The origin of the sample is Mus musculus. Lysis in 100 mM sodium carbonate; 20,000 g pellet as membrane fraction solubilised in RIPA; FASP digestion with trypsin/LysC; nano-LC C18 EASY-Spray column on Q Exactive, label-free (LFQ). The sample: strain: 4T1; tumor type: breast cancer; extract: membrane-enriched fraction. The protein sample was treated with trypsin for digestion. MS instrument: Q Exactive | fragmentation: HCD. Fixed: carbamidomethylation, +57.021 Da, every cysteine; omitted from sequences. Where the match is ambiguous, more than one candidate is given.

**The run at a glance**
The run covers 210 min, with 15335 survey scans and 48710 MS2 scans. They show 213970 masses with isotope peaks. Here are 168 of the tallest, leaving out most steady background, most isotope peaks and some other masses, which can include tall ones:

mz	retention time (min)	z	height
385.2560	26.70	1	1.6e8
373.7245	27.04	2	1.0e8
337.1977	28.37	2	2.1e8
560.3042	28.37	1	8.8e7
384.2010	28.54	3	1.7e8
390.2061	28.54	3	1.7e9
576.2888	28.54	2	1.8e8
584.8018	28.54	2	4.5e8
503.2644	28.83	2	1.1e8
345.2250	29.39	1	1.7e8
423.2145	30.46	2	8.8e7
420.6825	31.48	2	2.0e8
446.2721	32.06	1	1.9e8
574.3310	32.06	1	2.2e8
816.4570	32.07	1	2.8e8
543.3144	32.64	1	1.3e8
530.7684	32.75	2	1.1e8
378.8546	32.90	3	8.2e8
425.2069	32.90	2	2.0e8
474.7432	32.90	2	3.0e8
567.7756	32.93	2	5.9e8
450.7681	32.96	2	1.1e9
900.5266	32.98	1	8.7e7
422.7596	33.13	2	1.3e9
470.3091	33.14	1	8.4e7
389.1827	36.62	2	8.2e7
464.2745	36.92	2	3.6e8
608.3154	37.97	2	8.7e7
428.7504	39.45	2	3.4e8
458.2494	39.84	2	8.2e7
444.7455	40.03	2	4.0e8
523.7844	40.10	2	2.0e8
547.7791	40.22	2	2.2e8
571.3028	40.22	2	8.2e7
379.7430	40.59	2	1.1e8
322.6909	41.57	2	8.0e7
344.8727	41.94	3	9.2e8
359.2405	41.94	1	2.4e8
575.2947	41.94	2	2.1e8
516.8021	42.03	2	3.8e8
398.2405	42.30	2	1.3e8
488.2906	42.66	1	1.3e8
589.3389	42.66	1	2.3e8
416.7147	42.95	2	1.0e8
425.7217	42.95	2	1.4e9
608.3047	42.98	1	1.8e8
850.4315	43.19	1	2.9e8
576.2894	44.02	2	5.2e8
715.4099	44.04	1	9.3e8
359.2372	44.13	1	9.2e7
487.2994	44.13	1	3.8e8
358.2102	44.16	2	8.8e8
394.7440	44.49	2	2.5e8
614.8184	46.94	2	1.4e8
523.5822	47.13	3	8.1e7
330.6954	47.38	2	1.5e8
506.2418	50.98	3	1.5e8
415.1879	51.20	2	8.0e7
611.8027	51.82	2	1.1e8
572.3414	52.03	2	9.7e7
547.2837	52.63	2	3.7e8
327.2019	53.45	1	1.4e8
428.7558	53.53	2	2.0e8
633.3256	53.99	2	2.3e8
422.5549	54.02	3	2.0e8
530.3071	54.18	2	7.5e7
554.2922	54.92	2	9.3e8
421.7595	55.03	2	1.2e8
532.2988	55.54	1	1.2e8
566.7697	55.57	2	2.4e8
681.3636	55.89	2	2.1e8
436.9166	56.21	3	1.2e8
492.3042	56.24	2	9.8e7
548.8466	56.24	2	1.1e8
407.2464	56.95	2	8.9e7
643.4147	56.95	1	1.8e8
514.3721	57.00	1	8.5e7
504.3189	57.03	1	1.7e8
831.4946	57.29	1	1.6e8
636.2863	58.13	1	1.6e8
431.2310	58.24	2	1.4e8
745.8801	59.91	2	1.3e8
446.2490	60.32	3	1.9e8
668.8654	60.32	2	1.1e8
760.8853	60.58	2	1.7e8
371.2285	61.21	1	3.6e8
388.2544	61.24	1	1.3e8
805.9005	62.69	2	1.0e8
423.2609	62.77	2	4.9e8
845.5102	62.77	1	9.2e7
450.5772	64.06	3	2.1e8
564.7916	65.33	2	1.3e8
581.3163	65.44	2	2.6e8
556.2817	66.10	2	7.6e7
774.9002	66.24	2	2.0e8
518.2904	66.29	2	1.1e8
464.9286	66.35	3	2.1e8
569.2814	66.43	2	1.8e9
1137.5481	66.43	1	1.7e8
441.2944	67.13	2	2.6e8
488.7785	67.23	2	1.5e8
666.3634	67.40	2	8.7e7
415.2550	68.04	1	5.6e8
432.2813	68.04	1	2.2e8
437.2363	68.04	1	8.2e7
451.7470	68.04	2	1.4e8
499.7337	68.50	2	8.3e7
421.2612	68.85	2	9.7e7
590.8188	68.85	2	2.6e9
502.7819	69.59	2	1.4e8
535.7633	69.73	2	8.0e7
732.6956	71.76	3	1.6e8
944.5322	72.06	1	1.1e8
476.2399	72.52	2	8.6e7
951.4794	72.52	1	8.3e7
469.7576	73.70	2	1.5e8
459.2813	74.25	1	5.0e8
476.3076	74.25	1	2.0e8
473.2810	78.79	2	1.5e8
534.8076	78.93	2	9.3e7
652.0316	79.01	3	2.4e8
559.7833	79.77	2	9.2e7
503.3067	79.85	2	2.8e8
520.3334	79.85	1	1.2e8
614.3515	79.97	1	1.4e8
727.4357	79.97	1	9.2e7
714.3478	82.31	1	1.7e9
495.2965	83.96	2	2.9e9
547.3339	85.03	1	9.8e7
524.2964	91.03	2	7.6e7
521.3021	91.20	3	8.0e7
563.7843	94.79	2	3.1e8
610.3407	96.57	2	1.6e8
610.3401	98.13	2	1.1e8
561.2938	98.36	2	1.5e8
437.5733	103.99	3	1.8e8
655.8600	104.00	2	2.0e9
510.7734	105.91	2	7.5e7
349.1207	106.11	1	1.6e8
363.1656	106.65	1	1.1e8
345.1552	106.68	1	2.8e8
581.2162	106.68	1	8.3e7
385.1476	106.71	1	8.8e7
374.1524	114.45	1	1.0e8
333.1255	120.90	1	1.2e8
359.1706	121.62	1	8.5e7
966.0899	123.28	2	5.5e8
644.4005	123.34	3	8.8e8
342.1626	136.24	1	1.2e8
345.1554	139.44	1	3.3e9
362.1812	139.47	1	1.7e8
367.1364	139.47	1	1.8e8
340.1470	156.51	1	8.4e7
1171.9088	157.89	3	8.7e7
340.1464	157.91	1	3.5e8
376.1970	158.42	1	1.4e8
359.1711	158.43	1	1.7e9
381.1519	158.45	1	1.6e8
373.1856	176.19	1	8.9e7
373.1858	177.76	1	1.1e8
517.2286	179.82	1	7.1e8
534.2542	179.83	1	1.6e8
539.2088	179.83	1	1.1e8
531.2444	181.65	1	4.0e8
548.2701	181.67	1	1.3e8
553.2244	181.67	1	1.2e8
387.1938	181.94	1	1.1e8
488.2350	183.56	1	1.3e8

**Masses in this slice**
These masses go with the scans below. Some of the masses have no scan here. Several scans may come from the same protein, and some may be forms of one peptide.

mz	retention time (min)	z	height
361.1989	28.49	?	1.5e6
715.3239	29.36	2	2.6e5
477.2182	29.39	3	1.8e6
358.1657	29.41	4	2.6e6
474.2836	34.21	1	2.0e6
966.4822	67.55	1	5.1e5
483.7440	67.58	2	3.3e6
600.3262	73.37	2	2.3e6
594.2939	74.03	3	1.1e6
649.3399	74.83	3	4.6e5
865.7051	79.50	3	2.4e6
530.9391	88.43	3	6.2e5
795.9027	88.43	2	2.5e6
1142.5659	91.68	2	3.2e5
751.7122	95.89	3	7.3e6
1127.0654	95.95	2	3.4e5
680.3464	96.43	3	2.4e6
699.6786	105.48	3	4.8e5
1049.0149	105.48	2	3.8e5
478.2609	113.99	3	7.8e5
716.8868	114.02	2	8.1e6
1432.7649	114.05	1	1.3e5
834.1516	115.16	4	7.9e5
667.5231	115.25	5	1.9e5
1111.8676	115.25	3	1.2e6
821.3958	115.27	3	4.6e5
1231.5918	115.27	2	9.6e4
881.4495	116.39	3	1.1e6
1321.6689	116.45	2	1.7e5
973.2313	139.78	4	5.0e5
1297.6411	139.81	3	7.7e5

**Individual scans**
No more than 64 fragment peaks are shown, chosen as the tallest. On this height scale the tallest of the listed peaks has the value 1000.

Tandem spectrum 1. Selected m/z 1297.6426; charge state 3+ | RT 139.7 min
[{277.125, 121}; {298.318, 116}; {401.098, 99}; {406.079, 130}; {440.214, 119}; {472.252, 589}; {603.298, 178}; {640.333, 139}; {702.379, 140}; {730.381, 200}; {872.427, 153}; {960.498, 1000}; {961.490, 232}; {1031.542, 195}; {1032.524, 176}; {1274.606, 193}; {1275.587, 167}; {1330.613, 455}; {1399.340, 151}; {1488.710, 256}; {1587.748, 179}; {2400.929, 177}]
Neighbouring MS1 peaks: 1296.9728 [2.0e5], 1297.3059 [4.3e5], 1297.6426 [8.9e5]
Peak annotations:
- y4, 472.252
- y5, 603.298
- y8, 960.498
- y9, 1031.542
- y11, 1274.606
- y13, 1488.710
- b12, 1330.613
Top hit: VENEEPFEGSLVPSTATVTVDVVDVNEAPIFMPAER with an M+3 precursor
Confidence: 0.60
Runners-up: -

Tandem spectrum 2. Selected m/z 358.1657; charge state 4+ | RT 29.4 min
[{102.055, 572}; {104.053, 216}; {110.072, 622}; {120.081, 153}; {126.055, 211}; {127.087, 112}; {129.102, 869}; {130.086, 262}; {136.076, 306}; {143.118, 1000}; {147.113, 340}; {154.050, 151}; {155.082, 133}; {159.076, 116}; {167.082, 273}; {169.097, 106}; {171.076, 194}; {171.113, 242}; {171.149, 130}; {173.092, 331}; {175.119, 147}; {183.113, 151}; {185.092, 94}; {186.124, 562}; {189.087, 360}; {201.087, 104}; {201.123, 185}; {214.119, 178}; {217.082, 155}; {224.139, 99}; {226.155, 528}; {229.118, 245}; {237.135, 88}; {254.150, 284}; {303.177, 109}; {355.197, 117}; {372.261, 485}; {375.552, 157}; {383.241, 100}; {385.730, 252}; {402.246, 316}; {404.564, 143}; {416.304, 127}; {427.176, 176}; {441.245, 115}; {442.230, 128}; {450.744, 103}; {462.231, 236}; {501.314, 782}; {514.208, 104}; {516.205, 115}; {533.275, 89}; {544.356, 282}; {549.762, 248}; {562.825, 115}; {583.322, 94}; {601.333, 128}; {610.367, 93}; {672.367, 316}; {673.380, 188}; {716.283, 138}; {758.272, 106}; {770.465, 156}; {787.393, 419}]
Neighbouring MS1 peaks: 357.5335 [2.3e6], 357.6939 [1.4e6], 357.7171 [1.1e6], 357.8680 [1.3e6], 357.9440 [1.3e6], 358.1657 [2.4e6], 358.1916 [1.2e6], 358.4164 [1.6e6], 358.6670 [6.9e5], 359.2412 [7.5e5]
Peak annotations:
- y1, 147.113
- y3, 383.241
- y5, 583.322
- y9++, 549.762
- b2, 201.087
- y1-H2O, 129.102
- y1-NH3, 130.086
- a2, 173.092
- imm(E), 102.055
- imm(M), 104.053
- imm(H), 110.072
Top hit: AEMDREDAEHVK
Confidence: 0.90
Runners-up: -

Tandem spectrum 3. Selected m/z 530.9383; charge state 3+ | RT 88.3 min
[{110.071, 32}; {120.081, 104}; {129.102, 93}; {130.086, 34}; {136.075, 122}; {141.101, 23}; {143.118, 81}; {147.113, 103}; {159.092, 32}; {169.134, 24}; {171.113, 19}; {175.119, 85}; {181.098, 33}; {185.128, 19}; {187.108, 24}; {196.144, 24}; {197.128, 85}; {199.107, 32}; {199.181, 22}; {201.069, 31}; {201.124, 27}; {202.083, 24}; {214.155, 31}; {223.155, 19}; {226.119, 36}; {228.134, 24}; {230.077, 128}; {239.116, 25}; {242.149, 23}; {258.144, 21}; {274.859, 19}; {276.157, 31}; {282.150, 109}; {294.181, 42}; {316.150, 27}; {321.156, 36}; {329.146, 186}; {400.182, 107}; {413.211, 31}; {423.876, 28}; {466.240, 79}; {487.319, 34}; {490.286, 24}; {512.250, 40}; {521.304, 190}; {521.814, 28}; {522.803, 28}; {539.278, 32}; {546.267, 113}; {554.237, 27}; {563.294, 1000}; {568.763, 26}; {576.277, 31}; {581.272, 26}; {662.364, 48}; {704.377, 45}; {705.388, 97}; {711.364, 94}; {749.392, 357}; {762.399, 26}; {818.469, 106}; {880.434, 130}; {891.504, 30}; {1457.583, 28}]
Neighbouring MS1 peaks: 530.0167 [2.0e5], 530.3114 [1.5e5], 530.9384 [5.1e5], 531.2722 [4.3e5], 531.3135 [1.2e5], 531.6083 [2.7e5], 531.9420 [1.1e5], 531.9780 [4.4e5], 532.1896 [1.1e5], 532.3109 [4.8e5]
Peak annotations:
- y1, 175.119
- y3, 466.240
- y4, 563.294
- y4++, 282.150
- y5, 662.364
- y6, 749.392
- y7, 880.434
- b2, 230.077
- b3, 329.146
- b4, 400.182
- b7, 711.364
- y2-NH3, 321.156
- y4-NH3, 546.267
- y9-NH3++, 539.278
- a2, 202.083
- int. VA-CO, 143.118
- int. VP-CO, 169.134
- int. VA, 171.113
- int. PT-H2O, 181.098
- int. SV, 187.108
- int. VP, 197.128
- int. PT, 199.107
- int. PQ, 226.119
- imm(Y), 136.075
Top hit: NDVAPTLMSVPQYR
Confidence: 0.99
Runners-up: -

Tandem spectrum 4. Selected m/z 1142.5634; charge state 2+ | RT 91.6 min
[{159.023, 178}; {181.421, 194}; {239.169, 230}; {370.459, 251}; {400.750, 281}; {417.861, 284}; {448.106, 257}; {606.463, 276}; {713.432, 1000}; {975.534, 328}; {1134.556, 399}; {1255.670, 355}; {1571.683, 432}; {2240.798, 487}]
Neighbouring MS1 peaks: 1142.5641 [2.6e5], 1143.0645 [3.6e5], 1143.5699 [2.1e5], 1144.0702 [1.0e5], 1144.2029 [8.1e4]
Peak annotations:
- y7, 713.432
- y9, 975.534
- b13, 1571.683
Top hit: REHINLGCDVDFDIAGPSIR
Confidence: 0.60
Runners-up: -

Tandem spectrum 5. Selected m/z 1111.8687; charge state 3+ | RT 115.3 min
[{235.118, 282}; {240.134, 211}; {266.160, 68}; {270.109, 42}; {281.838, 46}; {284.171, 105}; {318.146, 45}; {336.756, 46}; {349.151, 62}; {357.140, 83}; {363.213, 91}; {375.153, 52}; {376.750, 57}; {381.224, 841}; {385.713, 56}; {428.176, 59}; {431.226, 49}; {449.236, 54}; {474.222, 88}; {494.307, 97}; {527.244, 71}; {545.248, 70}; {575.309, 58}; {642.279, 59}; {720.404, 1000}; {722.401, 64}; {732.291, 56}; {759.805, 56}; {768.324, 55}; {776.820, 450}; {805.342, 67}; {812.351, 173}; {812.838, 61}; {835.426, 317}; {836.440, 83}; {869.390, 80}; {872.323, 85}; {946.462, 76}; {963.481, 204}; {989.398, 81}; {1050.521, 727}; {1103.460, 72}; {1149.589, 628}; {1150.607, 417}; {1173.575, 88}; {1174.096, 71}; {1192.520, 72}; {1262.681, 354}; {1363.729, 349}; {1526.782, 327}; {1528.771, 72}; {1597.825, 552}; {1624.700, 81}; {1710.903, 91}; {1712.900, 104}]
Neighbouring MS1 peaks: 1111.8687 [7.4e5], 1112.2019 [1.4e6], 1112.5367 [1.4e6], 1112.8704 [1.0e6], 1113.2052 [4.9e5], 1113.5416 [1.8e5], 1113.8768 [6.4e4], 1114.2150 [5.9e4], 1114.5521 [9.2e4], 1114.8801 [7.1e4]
Peak annotations:
- y2, 284.171
- y3, 381.224
- y4, 494.307
- y6, 720.404
- y7, 835.426
- y8, 963.481
- y9, 1050.521
- y10, 1149.589
- y10++, 575.309
- y11, 1262.681
- y12, 1363.729
- y13, 1526.782
- y14, 1597.825
- y15, 1710.903
- b5, 474.222
- b6, 545.248
- b10, 989.398
- b11, 1103.460
- y2-H2O, 266.160
- y3-H2O, 363.213
- y8-NH3, 946.462
- b3-H2O, 240.134
- b6-H2O, 527.244
- b7-H2O, 642.279
- b9-H2O, 872.323
- int. PH, 235.118
- int. YNA, 349.151
- int. SATD, 375.153
- int. SQDP, 428.176
- int. IAYT, 449.236
Top hit: VSATDADDDVNTYNAAIAYTIVSQDPELPHK
Confidence: 0.99
Runners-up: -

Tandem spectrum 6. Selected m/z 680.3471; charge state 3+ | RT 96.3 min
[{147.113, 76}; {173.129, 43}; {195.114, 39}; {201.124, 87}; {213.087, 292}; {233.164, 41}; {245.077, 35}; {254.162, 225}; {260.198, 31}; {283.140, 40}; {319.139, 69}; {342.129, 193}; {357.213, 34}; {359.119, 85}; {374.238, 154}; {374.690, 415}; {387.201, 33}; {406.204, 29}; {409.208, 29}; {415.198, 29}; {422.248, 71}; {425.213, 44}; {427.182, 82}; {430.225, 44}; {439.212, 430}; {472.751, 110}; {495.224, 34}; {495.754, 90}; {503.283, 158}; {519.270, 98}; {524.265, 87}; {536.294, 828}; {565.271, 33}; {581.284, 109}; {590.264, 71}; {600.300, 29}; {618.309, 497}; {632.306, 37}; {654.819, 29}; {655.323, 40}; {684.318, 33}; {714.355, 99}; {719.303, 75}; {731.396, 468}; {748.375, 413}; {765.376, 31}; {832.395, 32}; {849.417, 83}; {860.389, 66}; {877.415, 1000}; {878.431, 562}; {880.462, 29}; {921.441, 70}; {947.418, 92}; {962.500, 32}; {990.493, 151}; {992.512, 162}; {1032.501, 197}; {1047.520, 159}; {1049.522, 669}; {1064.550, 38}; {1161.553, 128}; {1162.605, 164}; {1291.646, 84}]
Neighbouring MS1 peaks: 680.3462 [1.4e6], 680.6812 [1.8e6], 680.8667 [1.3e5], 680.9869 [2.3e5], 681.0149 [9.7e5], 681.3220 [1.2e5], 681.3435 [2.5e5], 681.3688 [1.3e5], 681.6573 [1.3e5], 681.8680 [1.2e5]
Peak annotations:
- y1, 147.113
- y2, 260.198
- y3, 374.238
- y4, 503.283
- y5, 618.309
- y6, 731.396
- y8, 992.512
- y9, 1049.522
- y10, 1162.605
- y11, 1291.646
- b2, 254.162
- b4, 422.248
- b5, 536.294
- b7, 748.375
- b7++, 374.690
- b8, 877.415
- b8++, 439.212
- b9, 990.493
- b9++, 495.754
- b10, 1047.520
- b10++, 524.265
- b11, 1161.553
- b11++, 581.284
- b12++, 654.819
- y3-NH3, 357.213
- y5-H2O, 600.300
- y6-NH3, 714.355
- y9-NH3, 1032.501
- b5-NH3, 519.270
- b8-NH3, 860.389
- a8, 849.417
- a9, 962.500
- int. PD, 213.087
- int. DE, 245.077
- int. PAN, 283.140
- int. GNF, 319.139
- int. PDE, 342.129
- int. DEN, 359.119
- b12++ iso1, 655.323
Top hit: PRPANPDEIGNFIDENLK
Confidence: 0.99
Runners-up: -

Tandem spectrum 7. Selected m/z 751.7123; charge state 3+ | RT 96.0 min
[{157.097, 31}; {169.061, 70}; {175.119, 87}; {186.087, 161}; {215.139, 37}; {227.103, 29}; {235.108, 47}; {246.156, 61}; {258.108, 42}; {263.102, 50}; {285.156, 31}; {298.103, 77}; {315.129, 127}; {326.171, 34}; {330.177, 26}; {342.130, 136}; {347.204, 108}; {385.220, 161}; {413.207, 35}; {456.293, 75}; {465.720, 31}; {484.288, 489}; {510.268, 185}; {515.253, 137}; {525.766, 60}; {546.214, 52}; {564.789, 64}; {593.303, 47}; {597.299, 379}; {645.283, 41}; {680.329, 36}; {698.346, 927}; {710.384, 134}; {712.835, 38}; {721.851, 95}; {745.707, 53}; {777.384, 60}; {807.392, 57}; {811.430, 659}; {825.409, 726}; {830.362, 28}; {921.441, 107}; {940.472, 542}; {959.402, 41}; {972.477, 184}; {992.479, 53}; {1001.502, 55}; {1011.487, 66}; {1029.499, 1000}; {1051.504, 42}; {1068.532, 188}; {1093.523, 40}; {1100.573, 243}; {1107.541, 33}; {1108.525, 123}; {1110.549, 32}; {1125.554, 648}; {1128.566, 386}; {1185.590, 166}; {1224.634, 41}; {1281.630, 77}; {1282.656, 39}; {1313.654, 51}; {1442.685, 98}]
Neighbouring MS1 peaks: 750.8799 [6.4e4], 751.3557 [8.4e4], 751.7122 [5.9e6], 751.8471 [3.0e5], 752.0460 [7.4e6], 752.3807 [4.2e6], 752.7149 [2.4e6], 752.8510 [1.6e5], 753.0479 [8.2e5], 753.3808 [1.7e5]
Peak annotations:
- y1, 175.119
- y2, 246.156
- y3, 347.204
- y4, 510.268
- y5, 597.299
- y6, 698.346
- y7, 811.430
- y8, 940.472
- y9, 1068.532
- y10, 1125.554
- b3, 385.220
- b4, 484.288
- b6, 710.384
- b7, 825.409
- b7++, 413.207
- b8, 972.477
- b9, 1029.499
- b9++, 515.253
- b10, 1128.566
- b10++, 564.789
- b11, 1185.590
- b11++, 593.303
- b12, 1313.654
- b13, 1442.685
- b13++, 721.851
- y3-NH3, 330.177
- y9-NH3, 1051.504
- y9-H2O++, 525.766
- y10-H2O, 1107.541
- y10-NH3, 1108.525
- b7-H2O, 807.392
- b9-H2O, 1011.487
- b10-H2O, 1110.549
- a4, 456.293
- a9, 1001.502
- a10, 1100.573
- parent-H2O+++, 745.707
- int. GV, 157.097
- int. GQ, 186.087
- int. IT, 215.139
- int. PE, 227.103
- int. DF-CO, 235.108
- int. QE, 258.108
- int. DF, 263.102
- int. VGQ, 285.156
- int. GQE, 315.129
- int. EVP, 326.171
- int. PED, 342.130
Top hit: RVEVPEDFGVGQEITSYTAR
Confidence: 0.99
Runners-up: -

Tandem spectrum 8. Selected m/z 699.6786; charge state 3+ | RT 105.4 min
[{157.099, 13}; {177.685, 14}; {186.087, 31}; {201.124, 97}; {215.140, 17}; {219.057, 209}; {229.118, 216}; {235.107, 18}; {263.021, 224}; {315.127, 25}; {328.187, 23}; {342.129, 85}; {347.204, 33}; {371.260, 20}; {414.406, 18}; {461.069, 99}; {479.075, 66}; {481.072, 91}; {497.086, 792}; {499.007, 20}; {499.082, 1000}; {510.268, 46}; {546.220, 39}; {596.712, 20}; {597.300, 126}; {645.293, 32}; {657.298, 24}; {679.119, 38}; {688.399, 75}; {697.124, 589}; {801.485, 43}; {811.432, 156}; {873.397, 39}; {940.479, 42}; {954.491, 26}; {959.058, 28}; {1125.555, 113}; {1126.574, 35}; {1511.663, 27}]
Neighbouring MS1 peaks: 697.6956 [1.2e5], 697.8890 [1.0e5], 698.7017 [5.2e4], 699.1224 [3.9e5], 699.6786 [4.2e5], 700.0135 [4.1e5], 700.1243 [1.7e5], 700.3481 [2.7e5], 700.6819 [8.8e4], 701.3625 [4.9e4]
Compared with scan 7, the neutral mass is about 156.10 Da lighter. Shared peaks include scan 7's y3, y4, y5, y7, y8 and y10. Shifted by that mass: scan 7's b3 to 229.118 (b2 here), b4 to 328.187 (b3 here), b9 to 873.397 (b8 here).
Peak annotations:
- y3, 347.204
- y4, 510.268
- y5, 597.300
- y7, 811.432
- y8, 940.479
- y10, 1125.555
- b2, 229.118
- b3, 328.187
- b8, 873.397
- a2, 201.124
Top hit: VEVPEDFGVGQEITSYTAR
Confidence: 0.99
Runners-up: -

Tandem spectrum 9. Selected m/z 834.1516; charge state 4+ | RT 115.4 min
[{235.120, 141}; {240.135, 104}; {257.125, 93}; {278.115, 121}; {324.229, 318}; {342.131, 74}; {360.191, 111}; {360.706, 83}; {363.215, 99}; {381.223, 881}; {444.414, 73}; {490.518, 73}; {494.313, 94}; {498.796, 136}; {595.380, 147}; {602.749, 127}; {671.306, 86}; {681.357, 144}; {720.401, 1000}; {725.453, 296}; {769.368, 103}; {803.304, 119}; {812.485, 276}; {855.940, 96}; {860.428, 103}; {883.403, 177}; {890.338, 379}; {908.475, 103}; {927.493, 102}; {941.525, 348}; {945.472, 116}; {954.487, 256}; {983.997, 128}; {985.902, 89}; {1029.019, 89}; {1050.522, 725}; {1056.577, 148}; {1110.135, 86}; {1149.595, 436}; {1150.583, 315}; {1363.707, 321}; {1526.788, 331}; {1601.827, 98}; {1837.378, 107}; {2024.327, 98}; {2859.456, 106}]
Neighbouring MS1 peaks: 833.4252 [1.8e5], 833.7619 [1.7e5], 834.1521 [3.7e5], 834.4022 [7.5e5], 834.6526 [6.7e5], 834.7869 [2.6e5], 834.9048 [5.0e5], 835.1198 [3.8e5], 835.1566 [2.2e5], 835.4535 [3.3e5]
The same neutral mass as scan 5, in a different charge state and at about the same time. Shared peaks include that scan's y3, y4, y6, y9, y10, y12 and y13.
Peak annotations:
- y3, 381.223
- y4, 494.313
- y6, 720.401
- y6++, 360.706
- y9, 1050.522
- y10, 1149.595
- y12, 1363.707
- y13, 1526.788
- y15++, 855.940
- y18++, 983.997
- b9, 890.338
- y3-H2O, 363.215
- y8-H2O, 945.472
- b3-H2O, 240.135
- int. PH, 235.120
- int. NAA, 257.125
- int. YN, 278.115
- int. DPE, 342.131
Top hit: VSATDADDDVNTYNAAIAYTIVSQDPELPHK
Confidence: 0.90
Runners-up: -

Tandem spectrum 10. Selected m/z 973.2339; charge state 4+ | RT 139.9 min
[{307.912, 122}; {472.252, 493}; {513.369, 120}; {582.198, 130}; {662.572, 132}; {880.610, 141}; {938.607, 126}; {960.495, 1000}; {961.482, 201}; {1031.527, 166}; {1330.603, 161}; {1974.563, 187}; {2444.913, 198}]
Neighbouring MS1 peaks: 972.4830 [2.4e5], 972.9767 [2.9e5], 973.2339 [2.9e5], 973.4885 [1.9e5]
Peak annotations:
- y4, 472.252
- y8, 960.495
- y9, 1031.527
- b12, 1330.603
Top hit: VENEEPFEGSLVPSTATVTVDVVDVNEAPIFMPAER with an M+2 precursor
Confidence: 0.60
Runners-up: -

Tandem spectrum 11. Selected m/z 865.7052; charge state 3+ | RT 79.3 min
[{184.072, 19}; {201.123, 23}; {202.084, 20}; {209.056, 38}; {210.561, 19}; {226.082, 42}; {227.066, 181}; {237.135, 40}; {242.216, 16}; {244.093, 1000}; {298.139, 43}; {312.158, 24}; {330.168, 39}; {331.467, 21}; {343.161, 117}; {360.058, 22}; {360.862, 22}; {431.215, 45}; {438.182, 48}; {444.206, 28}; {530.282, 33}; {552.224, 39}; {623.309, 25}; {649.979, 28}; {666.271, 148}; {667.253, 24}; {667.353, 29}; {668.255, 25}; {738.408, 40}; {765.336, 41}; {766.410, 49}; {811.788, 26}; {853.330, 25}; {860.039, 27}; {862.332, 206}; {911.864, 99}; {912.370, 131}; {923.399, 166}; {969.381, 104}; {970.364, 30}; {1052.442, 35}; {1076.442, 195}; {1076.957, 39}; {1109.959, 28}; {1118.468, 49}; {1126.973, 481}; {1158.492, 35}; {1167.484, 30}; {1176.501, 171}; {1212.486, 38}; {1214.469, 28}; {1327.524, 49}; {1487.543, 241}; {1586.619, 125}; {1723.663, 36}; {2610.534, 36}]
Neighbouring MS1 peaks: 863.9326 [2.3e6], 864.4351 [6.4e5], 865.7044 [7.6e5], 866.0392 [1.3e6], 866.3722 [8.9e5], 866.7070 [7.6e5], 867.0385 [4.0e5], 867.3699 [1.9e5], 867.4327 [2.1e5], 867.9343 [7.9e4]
Peak annotations:
- y3, 438.182
- y4, 552.224
- y5, 666.271
- y6, 765.336
- y8, 923.399
- y9, 1052.442
- y10, 1212.486
- y11, 1327.524
- y12, 1487.543
- y13, 1586.619
- y14, 1723.663
- y14++, 862.332
- y15++, 911.864
- y16++, 969.381
- y18++, 1076.442
- y19++, 1126.973
- y20++, 1176.501
- b2, 244.093
- b3, 343.161
- b4, 444.206
- y14-H2O++, 853.330
- y19-NH3++, 1118.468
- y20-H2O++, 1167.484
- b2-H2O, 226.082
- b2-NH3, 227.066
- parent-NH3+++, 860.039
- int. VT, 201.123
- int. VH, 237.135
- int. TTLD, 431.215
- y15++ iso1, 912.370
Top hit: DQVTTLDVHVCDCEGTVNNCMK
Confidence: 0.99
Runners-up: -

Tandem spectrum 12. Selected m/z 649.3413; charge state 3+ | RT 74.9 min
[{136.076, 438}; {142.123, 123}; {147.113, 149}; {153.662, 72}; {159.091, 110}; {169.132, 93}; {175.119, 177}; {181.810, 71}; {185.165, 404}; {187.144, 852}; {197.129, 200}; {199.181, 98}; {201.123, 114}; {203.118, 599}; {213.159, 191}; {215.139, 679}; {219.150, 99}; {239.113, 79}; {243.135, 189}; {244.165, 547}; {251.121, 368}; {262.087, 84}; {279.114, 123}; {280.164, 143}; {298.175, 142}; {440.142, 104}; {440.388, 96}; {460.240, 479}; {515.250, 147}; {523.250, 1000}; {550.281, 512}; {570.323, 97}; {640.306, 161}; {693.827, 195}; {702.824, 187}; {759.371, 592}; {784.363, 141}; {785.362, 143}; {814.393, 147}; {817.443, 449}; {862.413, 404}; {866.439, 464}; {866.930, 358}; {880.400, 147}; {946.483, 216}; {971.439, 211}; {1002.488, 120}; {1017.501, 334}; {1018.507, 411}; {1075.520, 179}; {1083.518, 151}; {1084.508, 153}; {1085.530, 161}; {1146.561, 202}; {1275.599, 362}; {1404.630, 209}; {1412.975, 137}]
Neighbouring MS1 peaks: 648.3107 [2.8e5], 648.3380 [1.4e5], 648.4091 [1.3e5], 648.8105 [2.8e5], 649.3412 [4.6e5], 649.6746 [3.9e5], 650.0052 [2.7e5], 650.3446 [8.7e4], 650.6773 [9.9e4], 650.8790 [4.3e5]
Peak annotations:
- y1, 147.113
- y2, 244.165
- y7, 817.443
- y8, 946.483
- y9, 1075.520
- y10, 1146.561
- y11, 1275.599
- y12, 1404.630
- y12++, 702.824
- y13++, 759.371
- y15++, 866.439
- b2, 215.139
- y5-H2O, 570.323
- y12-H2O++, 693.827
- b2-H2O, 197.129
- b3-H2O, 298.175
- a2, 187.144
Top hit: LTTIIEEAEETQESKPK
Confidence: 0.99
Runners-up: -

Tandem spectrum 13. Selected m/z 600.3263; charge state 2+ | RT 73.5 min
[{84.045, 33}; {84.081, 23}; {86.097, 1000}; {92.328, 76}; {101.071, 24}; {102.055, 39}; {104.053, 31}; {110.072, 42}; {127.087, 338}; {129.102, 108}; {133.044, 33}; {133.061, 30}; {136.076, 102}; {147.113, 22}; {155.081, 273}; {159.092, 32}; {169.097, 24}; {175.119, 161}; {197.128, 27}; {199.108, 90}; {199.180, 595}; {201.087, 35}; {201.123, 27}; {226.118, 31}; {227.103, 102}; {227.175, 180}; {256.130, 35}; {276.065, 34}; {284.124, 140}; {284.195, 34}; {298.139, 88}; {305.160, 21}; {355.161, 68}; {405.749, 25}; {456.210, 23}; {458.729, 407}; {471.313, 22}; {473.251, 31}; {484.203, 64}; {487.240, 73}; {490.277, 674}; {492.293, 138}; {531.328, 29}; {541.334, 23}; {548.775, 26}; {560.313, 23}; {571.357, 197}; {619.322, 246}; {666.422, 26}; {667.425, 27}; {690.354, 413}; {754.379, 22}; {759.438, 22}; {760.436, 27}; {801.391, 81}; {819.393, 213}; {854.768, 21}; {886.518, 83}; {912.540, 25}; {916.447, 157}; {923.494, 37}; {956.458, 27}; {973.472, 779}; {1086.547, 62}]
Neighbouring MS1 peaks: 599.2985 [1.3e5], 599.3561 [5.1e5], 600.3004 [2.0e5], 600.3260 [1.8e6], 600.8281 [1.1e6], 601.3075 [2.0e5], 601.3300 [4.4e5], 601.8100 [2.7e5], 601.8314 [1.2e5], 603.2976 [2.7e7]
Peak annotations:
- y1, 175.119
- y4, 490.277
- y5, 619.322
- y6, 690.354
- y7, 819.393
- y8, 916.447
- y8++, 458.729
- y9, 973.472
- y9++, 487.240
- y10, 1086.547
- b2, 227.175
- b3, 284.195
- y2-NH3, 305.160
- y4-NH3, 473.251
- y7-H2O, 801.391
- y9-NH3, 956.458
- a2, 199.180
- int. GP-CO, 127.087
- int. GP, 155.081
- int. PA, 169.097
- int. PE-CO, 199.108
- int. EA, 201.087
- int. PE, 227.103
- int. GPE, 284.124
- int. PEA, 298.139
- int. GPEA, 355.161
- imm(E-H2O), 84.045
- imm(L/I), 86.097
- imm(E), 102.055
Top hit: ILGPEAEPAFR
Confidence: 0.99
Runners-up: -

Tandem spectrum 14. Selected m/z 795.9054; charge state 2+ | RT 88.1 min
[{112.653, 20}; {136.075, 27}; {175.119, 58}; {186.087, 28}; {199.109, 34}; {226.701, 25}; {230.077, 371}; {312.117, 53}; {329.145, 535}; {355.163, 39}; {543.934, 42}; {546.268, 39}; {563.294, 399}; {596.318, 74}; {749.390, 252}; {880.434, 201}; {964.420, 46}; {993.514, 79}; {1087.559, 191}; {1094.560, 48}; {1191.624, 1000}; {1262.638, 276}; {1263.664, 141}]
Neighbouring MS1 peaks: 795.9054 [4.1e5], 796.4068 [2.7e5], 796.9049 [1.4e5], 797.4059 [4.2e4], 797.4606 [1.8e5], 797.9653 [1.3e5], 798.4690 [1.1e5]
Same neutral mass as scan 3, in a different charge state and at about the same time. Recurring here: scan 3's b2, b3, y1, y4, y6 and y7.
Peak annotations:
- y1, 175.119
- y4, 563.294
- y6, 749.390
- y7, 880.434
- y8, 993.514
- y9, 1094.560
- y10, 1191.624
- y10++, 596.318
- y11, 1262.638
- b2, 230.077
- b3, 329.145
- y4-NH3, 546.268
- b3-NH3, 312.117
- int. PT, 199.109
- imm(Y), 136.075
Top hit: NDVAPTLMSVPQYR
Confidence: 0.99
Runners-up: -

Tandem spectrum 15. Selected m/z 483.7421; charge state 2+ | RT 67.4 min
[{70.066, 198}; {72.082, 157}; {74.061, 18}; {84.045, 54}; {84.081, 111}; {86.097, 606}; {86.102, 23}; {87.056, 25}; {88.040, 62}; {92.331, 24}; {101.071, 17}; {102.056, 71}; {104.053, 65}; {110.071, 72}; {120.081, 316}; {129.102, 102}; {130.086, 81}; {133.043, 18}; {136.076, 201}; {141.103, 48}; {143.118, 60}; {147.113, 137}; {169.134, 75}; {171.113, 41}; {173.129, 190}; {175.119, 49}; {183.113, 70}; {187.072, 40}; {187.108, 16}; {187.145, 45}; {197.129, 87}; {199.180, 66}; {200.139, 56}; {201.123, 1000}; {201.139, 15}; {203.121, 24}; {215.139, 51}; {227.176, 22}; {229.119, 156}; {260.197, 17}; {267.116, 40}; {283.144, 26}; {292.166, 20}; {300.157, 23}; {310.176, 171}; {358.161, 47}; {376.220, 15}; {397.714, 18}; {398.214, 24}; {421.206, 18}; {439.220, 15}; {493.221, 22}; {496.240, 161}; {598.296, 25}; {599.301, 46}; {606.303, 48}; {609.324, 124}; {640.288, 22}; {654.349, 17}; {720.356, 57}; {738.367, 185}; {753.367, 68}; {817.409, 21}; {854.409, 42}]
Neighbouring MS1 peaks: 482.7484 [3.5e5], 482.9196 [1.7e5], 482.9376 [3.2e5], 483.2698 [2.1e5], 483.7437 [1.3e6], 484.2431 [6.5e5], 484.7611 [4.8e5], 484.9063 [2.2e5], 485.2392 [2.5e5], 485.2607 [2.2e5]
Peak annotations:
- y1, 147.113
- y2, 310.176
- y3, 439.220
- y4, 496.240
- y5, 609.324
- y6, 738.367
- b2, 229.119
- b3, 358.161
- y1-H2O, 129.102
- y1-NH3, 130.086
- y2-H2O, 292.166
- y3-H2O, 421.206
- y6-H2O, 720.356
- a1, 88.040
- a2, 201.123
- int. IG-CO, 143.118
- int. IG, 171.113
- int. GE, 187.072
- int. EIG, 300.157
- imm(E-H2O), 84.045
- imm(K-NH3), 84.081
- imm(L/I), 86.097
- imm(E), 102.056
- imm(Y), 136.076
Top hit: DLEIGEYK
Confidence: 0.99
Runners-up: -

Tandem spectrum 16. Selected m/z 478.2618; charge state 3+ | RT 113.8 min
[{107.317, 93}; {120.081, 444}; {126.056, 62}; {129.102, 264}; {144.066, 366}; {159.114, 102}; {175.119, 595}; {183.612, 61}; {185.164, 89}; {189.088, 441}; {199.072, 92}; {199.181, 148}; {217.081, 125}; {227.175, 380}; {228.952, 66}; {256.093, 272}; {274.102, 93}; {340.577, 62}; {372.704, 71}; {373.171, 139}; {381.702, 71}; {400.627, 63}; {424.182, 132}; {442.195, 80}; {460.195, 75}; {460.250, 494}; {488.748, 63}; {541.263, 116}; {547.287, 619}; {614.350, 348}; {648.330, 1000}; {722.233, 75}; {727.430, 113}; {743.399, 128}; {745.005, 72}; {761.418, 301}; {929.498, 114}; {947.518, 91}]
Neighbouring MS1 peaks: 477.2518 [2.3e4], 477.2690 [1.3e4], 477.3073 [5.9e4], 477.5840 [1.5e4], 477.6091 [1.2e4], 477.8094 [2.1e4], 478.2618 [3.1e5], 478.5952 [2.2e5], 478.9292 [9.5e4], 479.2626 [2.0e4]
Peak annotations:
- y1, 175.119
- y4, 460.250
- y5, 547.287
- y6, 648.330
- y7, 761.418
- y9, 947.518
- b2, 217.081
- b3, 274.102
- b4, 373.171
- y7-H2O, 743.399
- y7-NH3++, 372.704
- y9-H2O, 929.498
- b2-H2O, 199.072
- b3-H2O, 256.093
- a2, 189.088
Top hit: DTGVISVLTSGLDR
Confidence: 0.99
Runners-up: -

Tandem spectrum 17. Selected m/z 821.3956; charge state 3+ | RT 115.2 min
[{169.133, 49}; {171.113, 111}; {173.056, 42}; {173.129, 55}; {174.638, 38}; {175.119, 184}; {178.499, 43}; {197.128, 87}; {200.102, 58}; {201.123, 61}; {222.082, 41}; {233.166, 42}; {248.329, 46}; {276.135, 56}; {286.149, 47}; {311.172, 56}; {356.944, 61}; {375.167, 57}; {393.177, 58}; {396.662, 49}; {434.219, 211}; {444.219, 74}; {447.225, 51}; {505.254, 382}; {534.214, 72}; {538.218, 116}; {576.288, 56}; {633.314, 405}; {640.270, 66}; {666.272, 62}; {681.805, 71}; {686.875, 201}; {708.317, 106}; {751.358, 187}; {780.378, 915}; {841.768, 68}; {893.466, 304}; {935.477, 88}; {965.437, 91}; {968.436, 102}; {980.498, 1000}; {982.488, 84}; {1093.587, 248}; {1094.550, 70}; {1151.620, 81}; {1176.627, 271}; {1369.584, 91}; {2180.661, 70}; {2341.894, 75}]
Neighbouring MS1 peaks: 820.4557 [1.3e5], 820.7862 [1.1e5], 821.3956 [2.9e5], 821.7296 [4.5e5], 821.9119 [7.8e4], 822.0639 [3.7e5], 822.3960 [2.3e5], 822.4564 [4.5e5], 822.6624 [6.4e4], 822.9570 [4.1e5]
Peak annotations:
- y1, 175.119
- y3, 434.219
- y4, 505.254
- y5, 633.314
- y6, 780.378
- y7, 893.466
- y8, 980.498
- y9, 1093.587
- b2, 171.113
- b7, 708.317
- b9, 968.436
- b13, 1369.584
- y2-NH3, 286.149
- b4-H2O, 311.172
- int. GD, 173.056
- int. VT-CO, 173.129
- int. QA, 200.102
- int. VT, 201.123
- int. FQ, 276.135
Top hit: AVTGYTDPYTGDQISLFQAMQR
Confidence: 0.99
Runners-up: -

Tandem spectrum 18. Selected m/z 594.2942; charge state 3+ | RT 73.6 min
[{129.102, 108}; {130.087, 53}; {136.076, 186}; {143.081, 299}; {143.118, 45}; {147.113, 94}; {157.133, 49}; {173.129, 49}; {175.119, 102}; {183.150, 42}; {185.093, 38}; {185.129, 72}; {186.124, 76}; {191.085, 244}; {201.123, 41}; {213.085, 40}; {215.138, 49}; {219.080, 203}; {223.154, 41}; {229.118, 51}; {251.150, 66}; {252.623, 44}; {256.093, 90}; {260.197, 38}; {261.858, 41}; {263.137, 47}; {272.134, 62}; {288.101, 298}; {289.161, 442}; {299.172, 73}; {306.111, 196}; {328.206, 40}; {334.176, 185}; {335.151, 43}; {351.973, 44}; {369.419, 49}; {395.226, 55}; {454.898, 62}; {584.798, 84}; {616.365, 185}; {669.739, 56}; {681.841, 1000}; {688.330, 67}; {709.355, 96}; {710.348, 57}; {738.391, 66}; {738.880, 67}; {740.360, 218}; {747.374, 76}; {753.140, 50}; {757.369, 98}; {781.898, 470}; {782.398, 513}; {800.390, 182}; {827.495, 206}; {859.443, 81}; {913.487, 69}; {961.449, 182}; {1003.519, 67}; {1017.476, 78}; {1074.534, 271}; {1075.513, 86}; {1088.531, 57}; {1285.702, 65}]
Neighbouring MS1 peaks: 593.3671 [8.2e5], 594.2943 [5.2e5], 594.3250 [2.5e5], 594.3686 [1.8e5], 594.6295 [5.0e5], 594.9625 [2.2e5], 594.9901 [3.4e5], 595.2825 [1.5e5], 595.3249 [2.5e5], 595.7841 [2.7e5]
Peak annotations:
- y1, 175.119
- y2, 289.161
- y12++, 681.841
- y13++, 738.391
- y14++, 781.898
- b2, 219.080
- b3, 306.111
- y2-NH3, 272.134
- b3-H2O, 288.101
- a2, 191.085
- int. SL-CO, 173.129
- int. PS, 185.093
- int. SL, 201.123
- int. LT, 215.138
- imm(Y), 136.076
- y14++ iso1, 782.398
Top hit: SMSLPSYRPLTSGDNR
Confidence: 0.90
Runners-up: -

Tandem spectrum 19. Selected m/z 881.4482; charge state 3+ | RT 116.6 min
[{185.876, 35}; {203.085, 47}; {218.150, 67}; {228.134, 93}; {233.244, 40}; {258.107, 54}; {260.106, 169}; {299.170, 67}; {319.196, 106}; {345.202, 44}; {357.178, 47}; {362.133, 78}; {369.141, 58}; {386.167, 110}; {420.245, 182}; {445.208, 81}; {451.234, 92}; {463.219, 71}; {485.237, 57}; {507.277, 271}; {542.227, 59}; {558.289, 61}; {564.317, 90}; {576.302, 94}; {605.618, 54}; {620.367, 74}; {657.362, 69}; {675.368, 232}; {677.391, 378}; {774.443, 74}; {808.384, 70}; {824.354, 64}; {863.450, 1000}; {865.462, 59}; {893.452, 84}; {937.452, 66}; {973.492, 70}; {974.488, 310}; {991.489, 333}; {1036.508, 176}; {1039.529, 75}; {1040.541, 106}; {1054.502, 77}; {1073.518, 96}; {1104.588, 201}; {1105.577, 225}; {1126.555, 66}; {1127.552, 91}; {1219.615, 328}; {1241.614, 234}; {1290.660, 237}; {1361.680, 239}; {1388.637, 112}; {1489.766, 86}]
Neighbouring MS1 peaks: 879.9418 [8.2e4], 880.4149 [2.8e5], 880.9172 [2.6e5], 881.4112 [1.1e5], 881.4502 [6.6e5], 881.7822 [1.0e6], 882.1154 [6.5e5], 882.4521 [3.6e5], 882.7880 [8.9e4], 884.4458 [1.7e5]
Peak annotations:
- y2, 218.150
- y3, 319.196
- y4, 420.245
- y5, 507.277
- y6, 620.367
- y7, 677.391
- y9, 863.450
- y10, 991.489
- y11, 1104.588
- y12, 1219.615
- y13, 1290.660
- y14, 1361.680
- y15, 1489.766
- b9, 1054.502
- y10-H2O, 973.492
- y10-NH3, 974.488
- b3-H2O, 362.133
- b7-H2O, 824.354
- b9-H2O, 1036.508
- int. VQ, 228.134
- int. AAD, 258.107
- int. VQA, 299.170
- int. DLQ, 357.178
- int. QAAD, 386.167
- int. PTYT, 463.219
- int. PTYTL, 576.302
- int. PTYTLV, 675.368
Top hit: ESYPTYTLVVQAADLQGEGLSTTAK
Confidence: 0.99
Runners-up: -

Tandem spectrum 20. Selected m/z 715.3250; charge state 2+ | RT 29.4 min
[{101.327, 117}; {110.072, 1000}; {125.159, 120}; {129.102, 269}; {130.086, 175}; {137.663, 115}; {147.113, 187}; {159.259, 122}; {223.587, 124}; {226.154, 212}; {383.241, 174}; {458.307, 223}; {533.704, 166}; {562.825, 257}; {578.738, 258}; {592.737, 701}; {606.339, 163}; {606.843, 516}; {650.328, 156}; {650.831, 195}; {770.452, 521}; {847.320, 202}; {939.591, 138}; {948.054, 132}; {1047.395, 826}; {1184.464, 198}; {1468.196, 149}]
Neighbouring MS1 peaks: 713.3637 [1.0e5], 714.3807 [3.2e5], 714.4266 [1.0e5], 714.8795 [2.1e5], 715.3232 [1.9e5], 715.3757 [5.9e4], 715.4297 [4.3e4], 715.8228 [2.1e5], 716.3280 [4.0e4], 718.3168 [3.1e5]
Peak annotations:
- y1, 147.113
- y3, 383.241
- b7, 847.320
- b9, 1047.395
- b10, 1184.464
- b10++, 592.737
- y1-H2O, 129.102
- y1-NH3, 130.086
- imm(H), 110.072
Top hit: AEMDREDAEHVK
Confidence: 0.90
Runners-up: -

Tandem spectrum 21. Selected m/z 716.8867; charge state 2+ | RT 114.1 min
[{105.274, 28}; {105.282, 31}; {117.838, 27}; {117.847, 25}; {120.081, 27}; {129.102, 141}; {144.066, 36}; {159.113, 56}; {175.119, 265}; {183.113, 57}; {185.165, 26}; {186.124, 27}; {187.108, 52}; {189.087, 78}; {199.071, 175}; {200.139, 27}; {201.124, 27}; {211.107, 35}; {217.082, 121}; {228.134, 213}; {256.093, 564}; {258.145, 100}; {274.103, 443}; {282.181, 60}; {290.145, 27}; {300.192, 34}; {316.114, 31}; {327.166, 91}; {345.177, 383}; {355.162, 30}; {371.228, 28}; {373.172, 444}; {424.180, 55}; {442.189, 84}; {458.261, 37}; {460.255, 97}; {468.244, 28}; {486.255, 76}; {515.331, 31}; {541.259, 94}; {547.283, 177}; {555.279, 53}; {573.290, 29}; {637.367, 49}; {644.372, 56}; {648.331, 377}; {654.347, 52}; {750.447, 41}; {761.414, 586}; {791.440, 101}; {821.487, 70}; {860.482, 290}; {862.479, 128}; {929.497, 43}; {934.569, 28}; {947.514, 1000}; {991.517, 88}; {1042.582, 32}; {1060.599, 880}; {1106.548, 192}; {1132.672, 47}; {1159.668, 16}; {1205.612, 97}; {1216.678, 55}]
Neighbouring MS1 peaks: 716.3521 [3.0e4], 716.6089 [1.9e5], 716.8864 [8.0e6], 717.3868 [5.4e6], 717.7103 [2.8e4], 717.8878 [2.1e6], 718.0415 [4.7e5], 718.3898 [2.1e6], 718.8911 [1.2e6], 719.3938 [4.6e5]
Same neutral mass as scan 16, in a different charge state and at about the same time. Shared peaks include scan 16's b3, b4, y1, y4, y5, y6, y7 and y9.
Peak annotations:
- y1, 175.119
- y2, 290.145
- y4, 460.255
- y5, 547.283
- y6, 648.331
- y7, 761.414
- y8, 860.482
- y9, 947.514
- y10, 1060.599
- y11, 1159.668
- y12, 1216.678
- b2, 217.082
- b3, 274.103
- b4, 373.172
- b5, 486.255
- b6, 573.290
- y9-H2O, 929.497
- y10-H2O, 1042.582
- b2-H2O, 199.071
- b3-H2O, 256.093
- b4-H2O, 355.162
- b5-H2O, 468.244
- b6-H2O, 555.279
- b7-H2O, 654.347
- a2, 189.087
- a4, 345.177
- a5, 458.261
- int. SV-CO, 159.113
- int. IS-H2O, 183.113
- int. SV, 187.108
- int. IS, 201.124
- int. TGV, 258.145
- int. VIS-H2O, 282.181
- int. VIS, 300.192
- int. TGVI, 371.228
Top hit: DTGVISVLTSGLDR
Confidence: 0.99
Runners-up: -

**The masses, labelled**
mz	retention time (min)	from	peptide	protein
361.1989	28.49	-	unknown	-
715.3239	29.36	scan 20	AEMDREDAEHVK	Cdh1
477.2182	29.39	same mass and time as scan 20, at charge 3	AEMDREDAEHVK	Cdh1
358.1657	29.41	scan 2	AEMDREDAEHVK	Cdh1
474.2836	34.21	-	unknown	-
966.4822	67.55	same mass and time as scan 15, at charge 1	DLEIGEYK	Cdh1
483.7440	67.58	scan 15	DLEIGEYK	Cdh1
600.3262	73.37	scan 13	ILGPEAEPAFR	Gpx8
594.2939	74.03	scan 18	SMSLPSYRPLTSGDNR	Rab11fip1
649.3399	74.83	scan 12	LTTIIEEAEETQESKPK	Eppk1
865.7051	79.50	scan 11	DQVTTLDVHVCDCEGTVNNCMK	Cdh1
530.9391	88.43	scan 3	NDVAPTLMSVPQYR	Cdh1
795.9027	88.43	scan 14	NDVAPTLMSVPQYR	Cdh1
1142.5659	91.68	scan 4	REHINLGCDVDFDIAGPSIR (uncertain)	Vdac1, if the peptide is right
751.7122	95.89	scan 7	RVEVPEDFGVGQEITSYTAR	Cdh1
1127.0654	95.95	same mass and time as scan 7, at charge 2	RVEVPEDFGVGQEITSYTAR	Cdh1
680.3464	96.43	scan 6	PRPANPDEIGNFIDENLK	Cdh1
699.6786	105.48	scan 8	VEVPEDFGVGQEITSYTAR	Cdh1
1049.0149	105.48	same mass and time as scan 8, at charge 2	VEVPEDFGVGQEITSYTAR	Cdh1
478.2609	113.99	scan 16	DTGVISVLTSGLDR	Cdh1
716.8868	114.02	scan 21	DTGVISVLTSGLDR	Cdh1
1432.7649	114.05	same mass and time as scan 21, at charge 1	DTGVISVLTSGLDR	Cdh1
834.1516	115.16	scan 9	VSATDADDDVNTYNAAIAYTIVSQDPELPHK	Cdh1
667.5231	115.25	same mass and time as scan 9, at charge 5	VSATDADDDVNTYNAAIAYTIVSQDPELPHK	Cdh1
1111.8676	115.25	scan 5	VSATDADDDVNTYNAAIAYTIVSQDPELPHK	Cdh1
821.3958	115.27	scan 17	AVTGYTDPYTGDQISLFQAMQR	Eppk1
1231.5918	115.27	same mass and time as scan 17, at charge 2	AVTGYTDPYTGDQISLFQAMQR	Eppk1
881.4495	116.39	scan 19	ESYPTYTLVVQAADLQGEGLSTTAK	Cdh1
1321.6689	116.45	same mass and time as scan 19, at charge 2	ESYPTYTLVVQAADLQGEGLSTTAK	Cdh1
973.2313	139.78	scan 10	VENEEPFEGSLVPSTATVTVDVVDVNEAPIFMPAER with an M+2 precursor (uncertain)	Cdh1, if the peptide is right
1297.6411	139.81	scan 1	VENEEPFEGSLVPSTATVTVDVVDVNEAPIFMPAER with an M+3 precursor (uncertain)	Cdh1, if the peptide is right

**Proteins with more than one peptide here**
- Scans 2, 3, 5, 6, 7, 8, 9, 11, 14, 15, 16, 19, 20 and 21: 10 peptides of Cadherin-1 (Cdh1, P09803). These scans cover residues 286-316, 324-362, 494-513, 548-559, 659-666, 678-699 and 787-818 of its 884 residues. Scans 1 and 10 may belong here too.
- Scans 12 and 17: 2 peptides of Epiplakin (Eppk1, Q8R0W0). These scans cover residues 2314-2335 and 2571-2587 of its 6548 residues.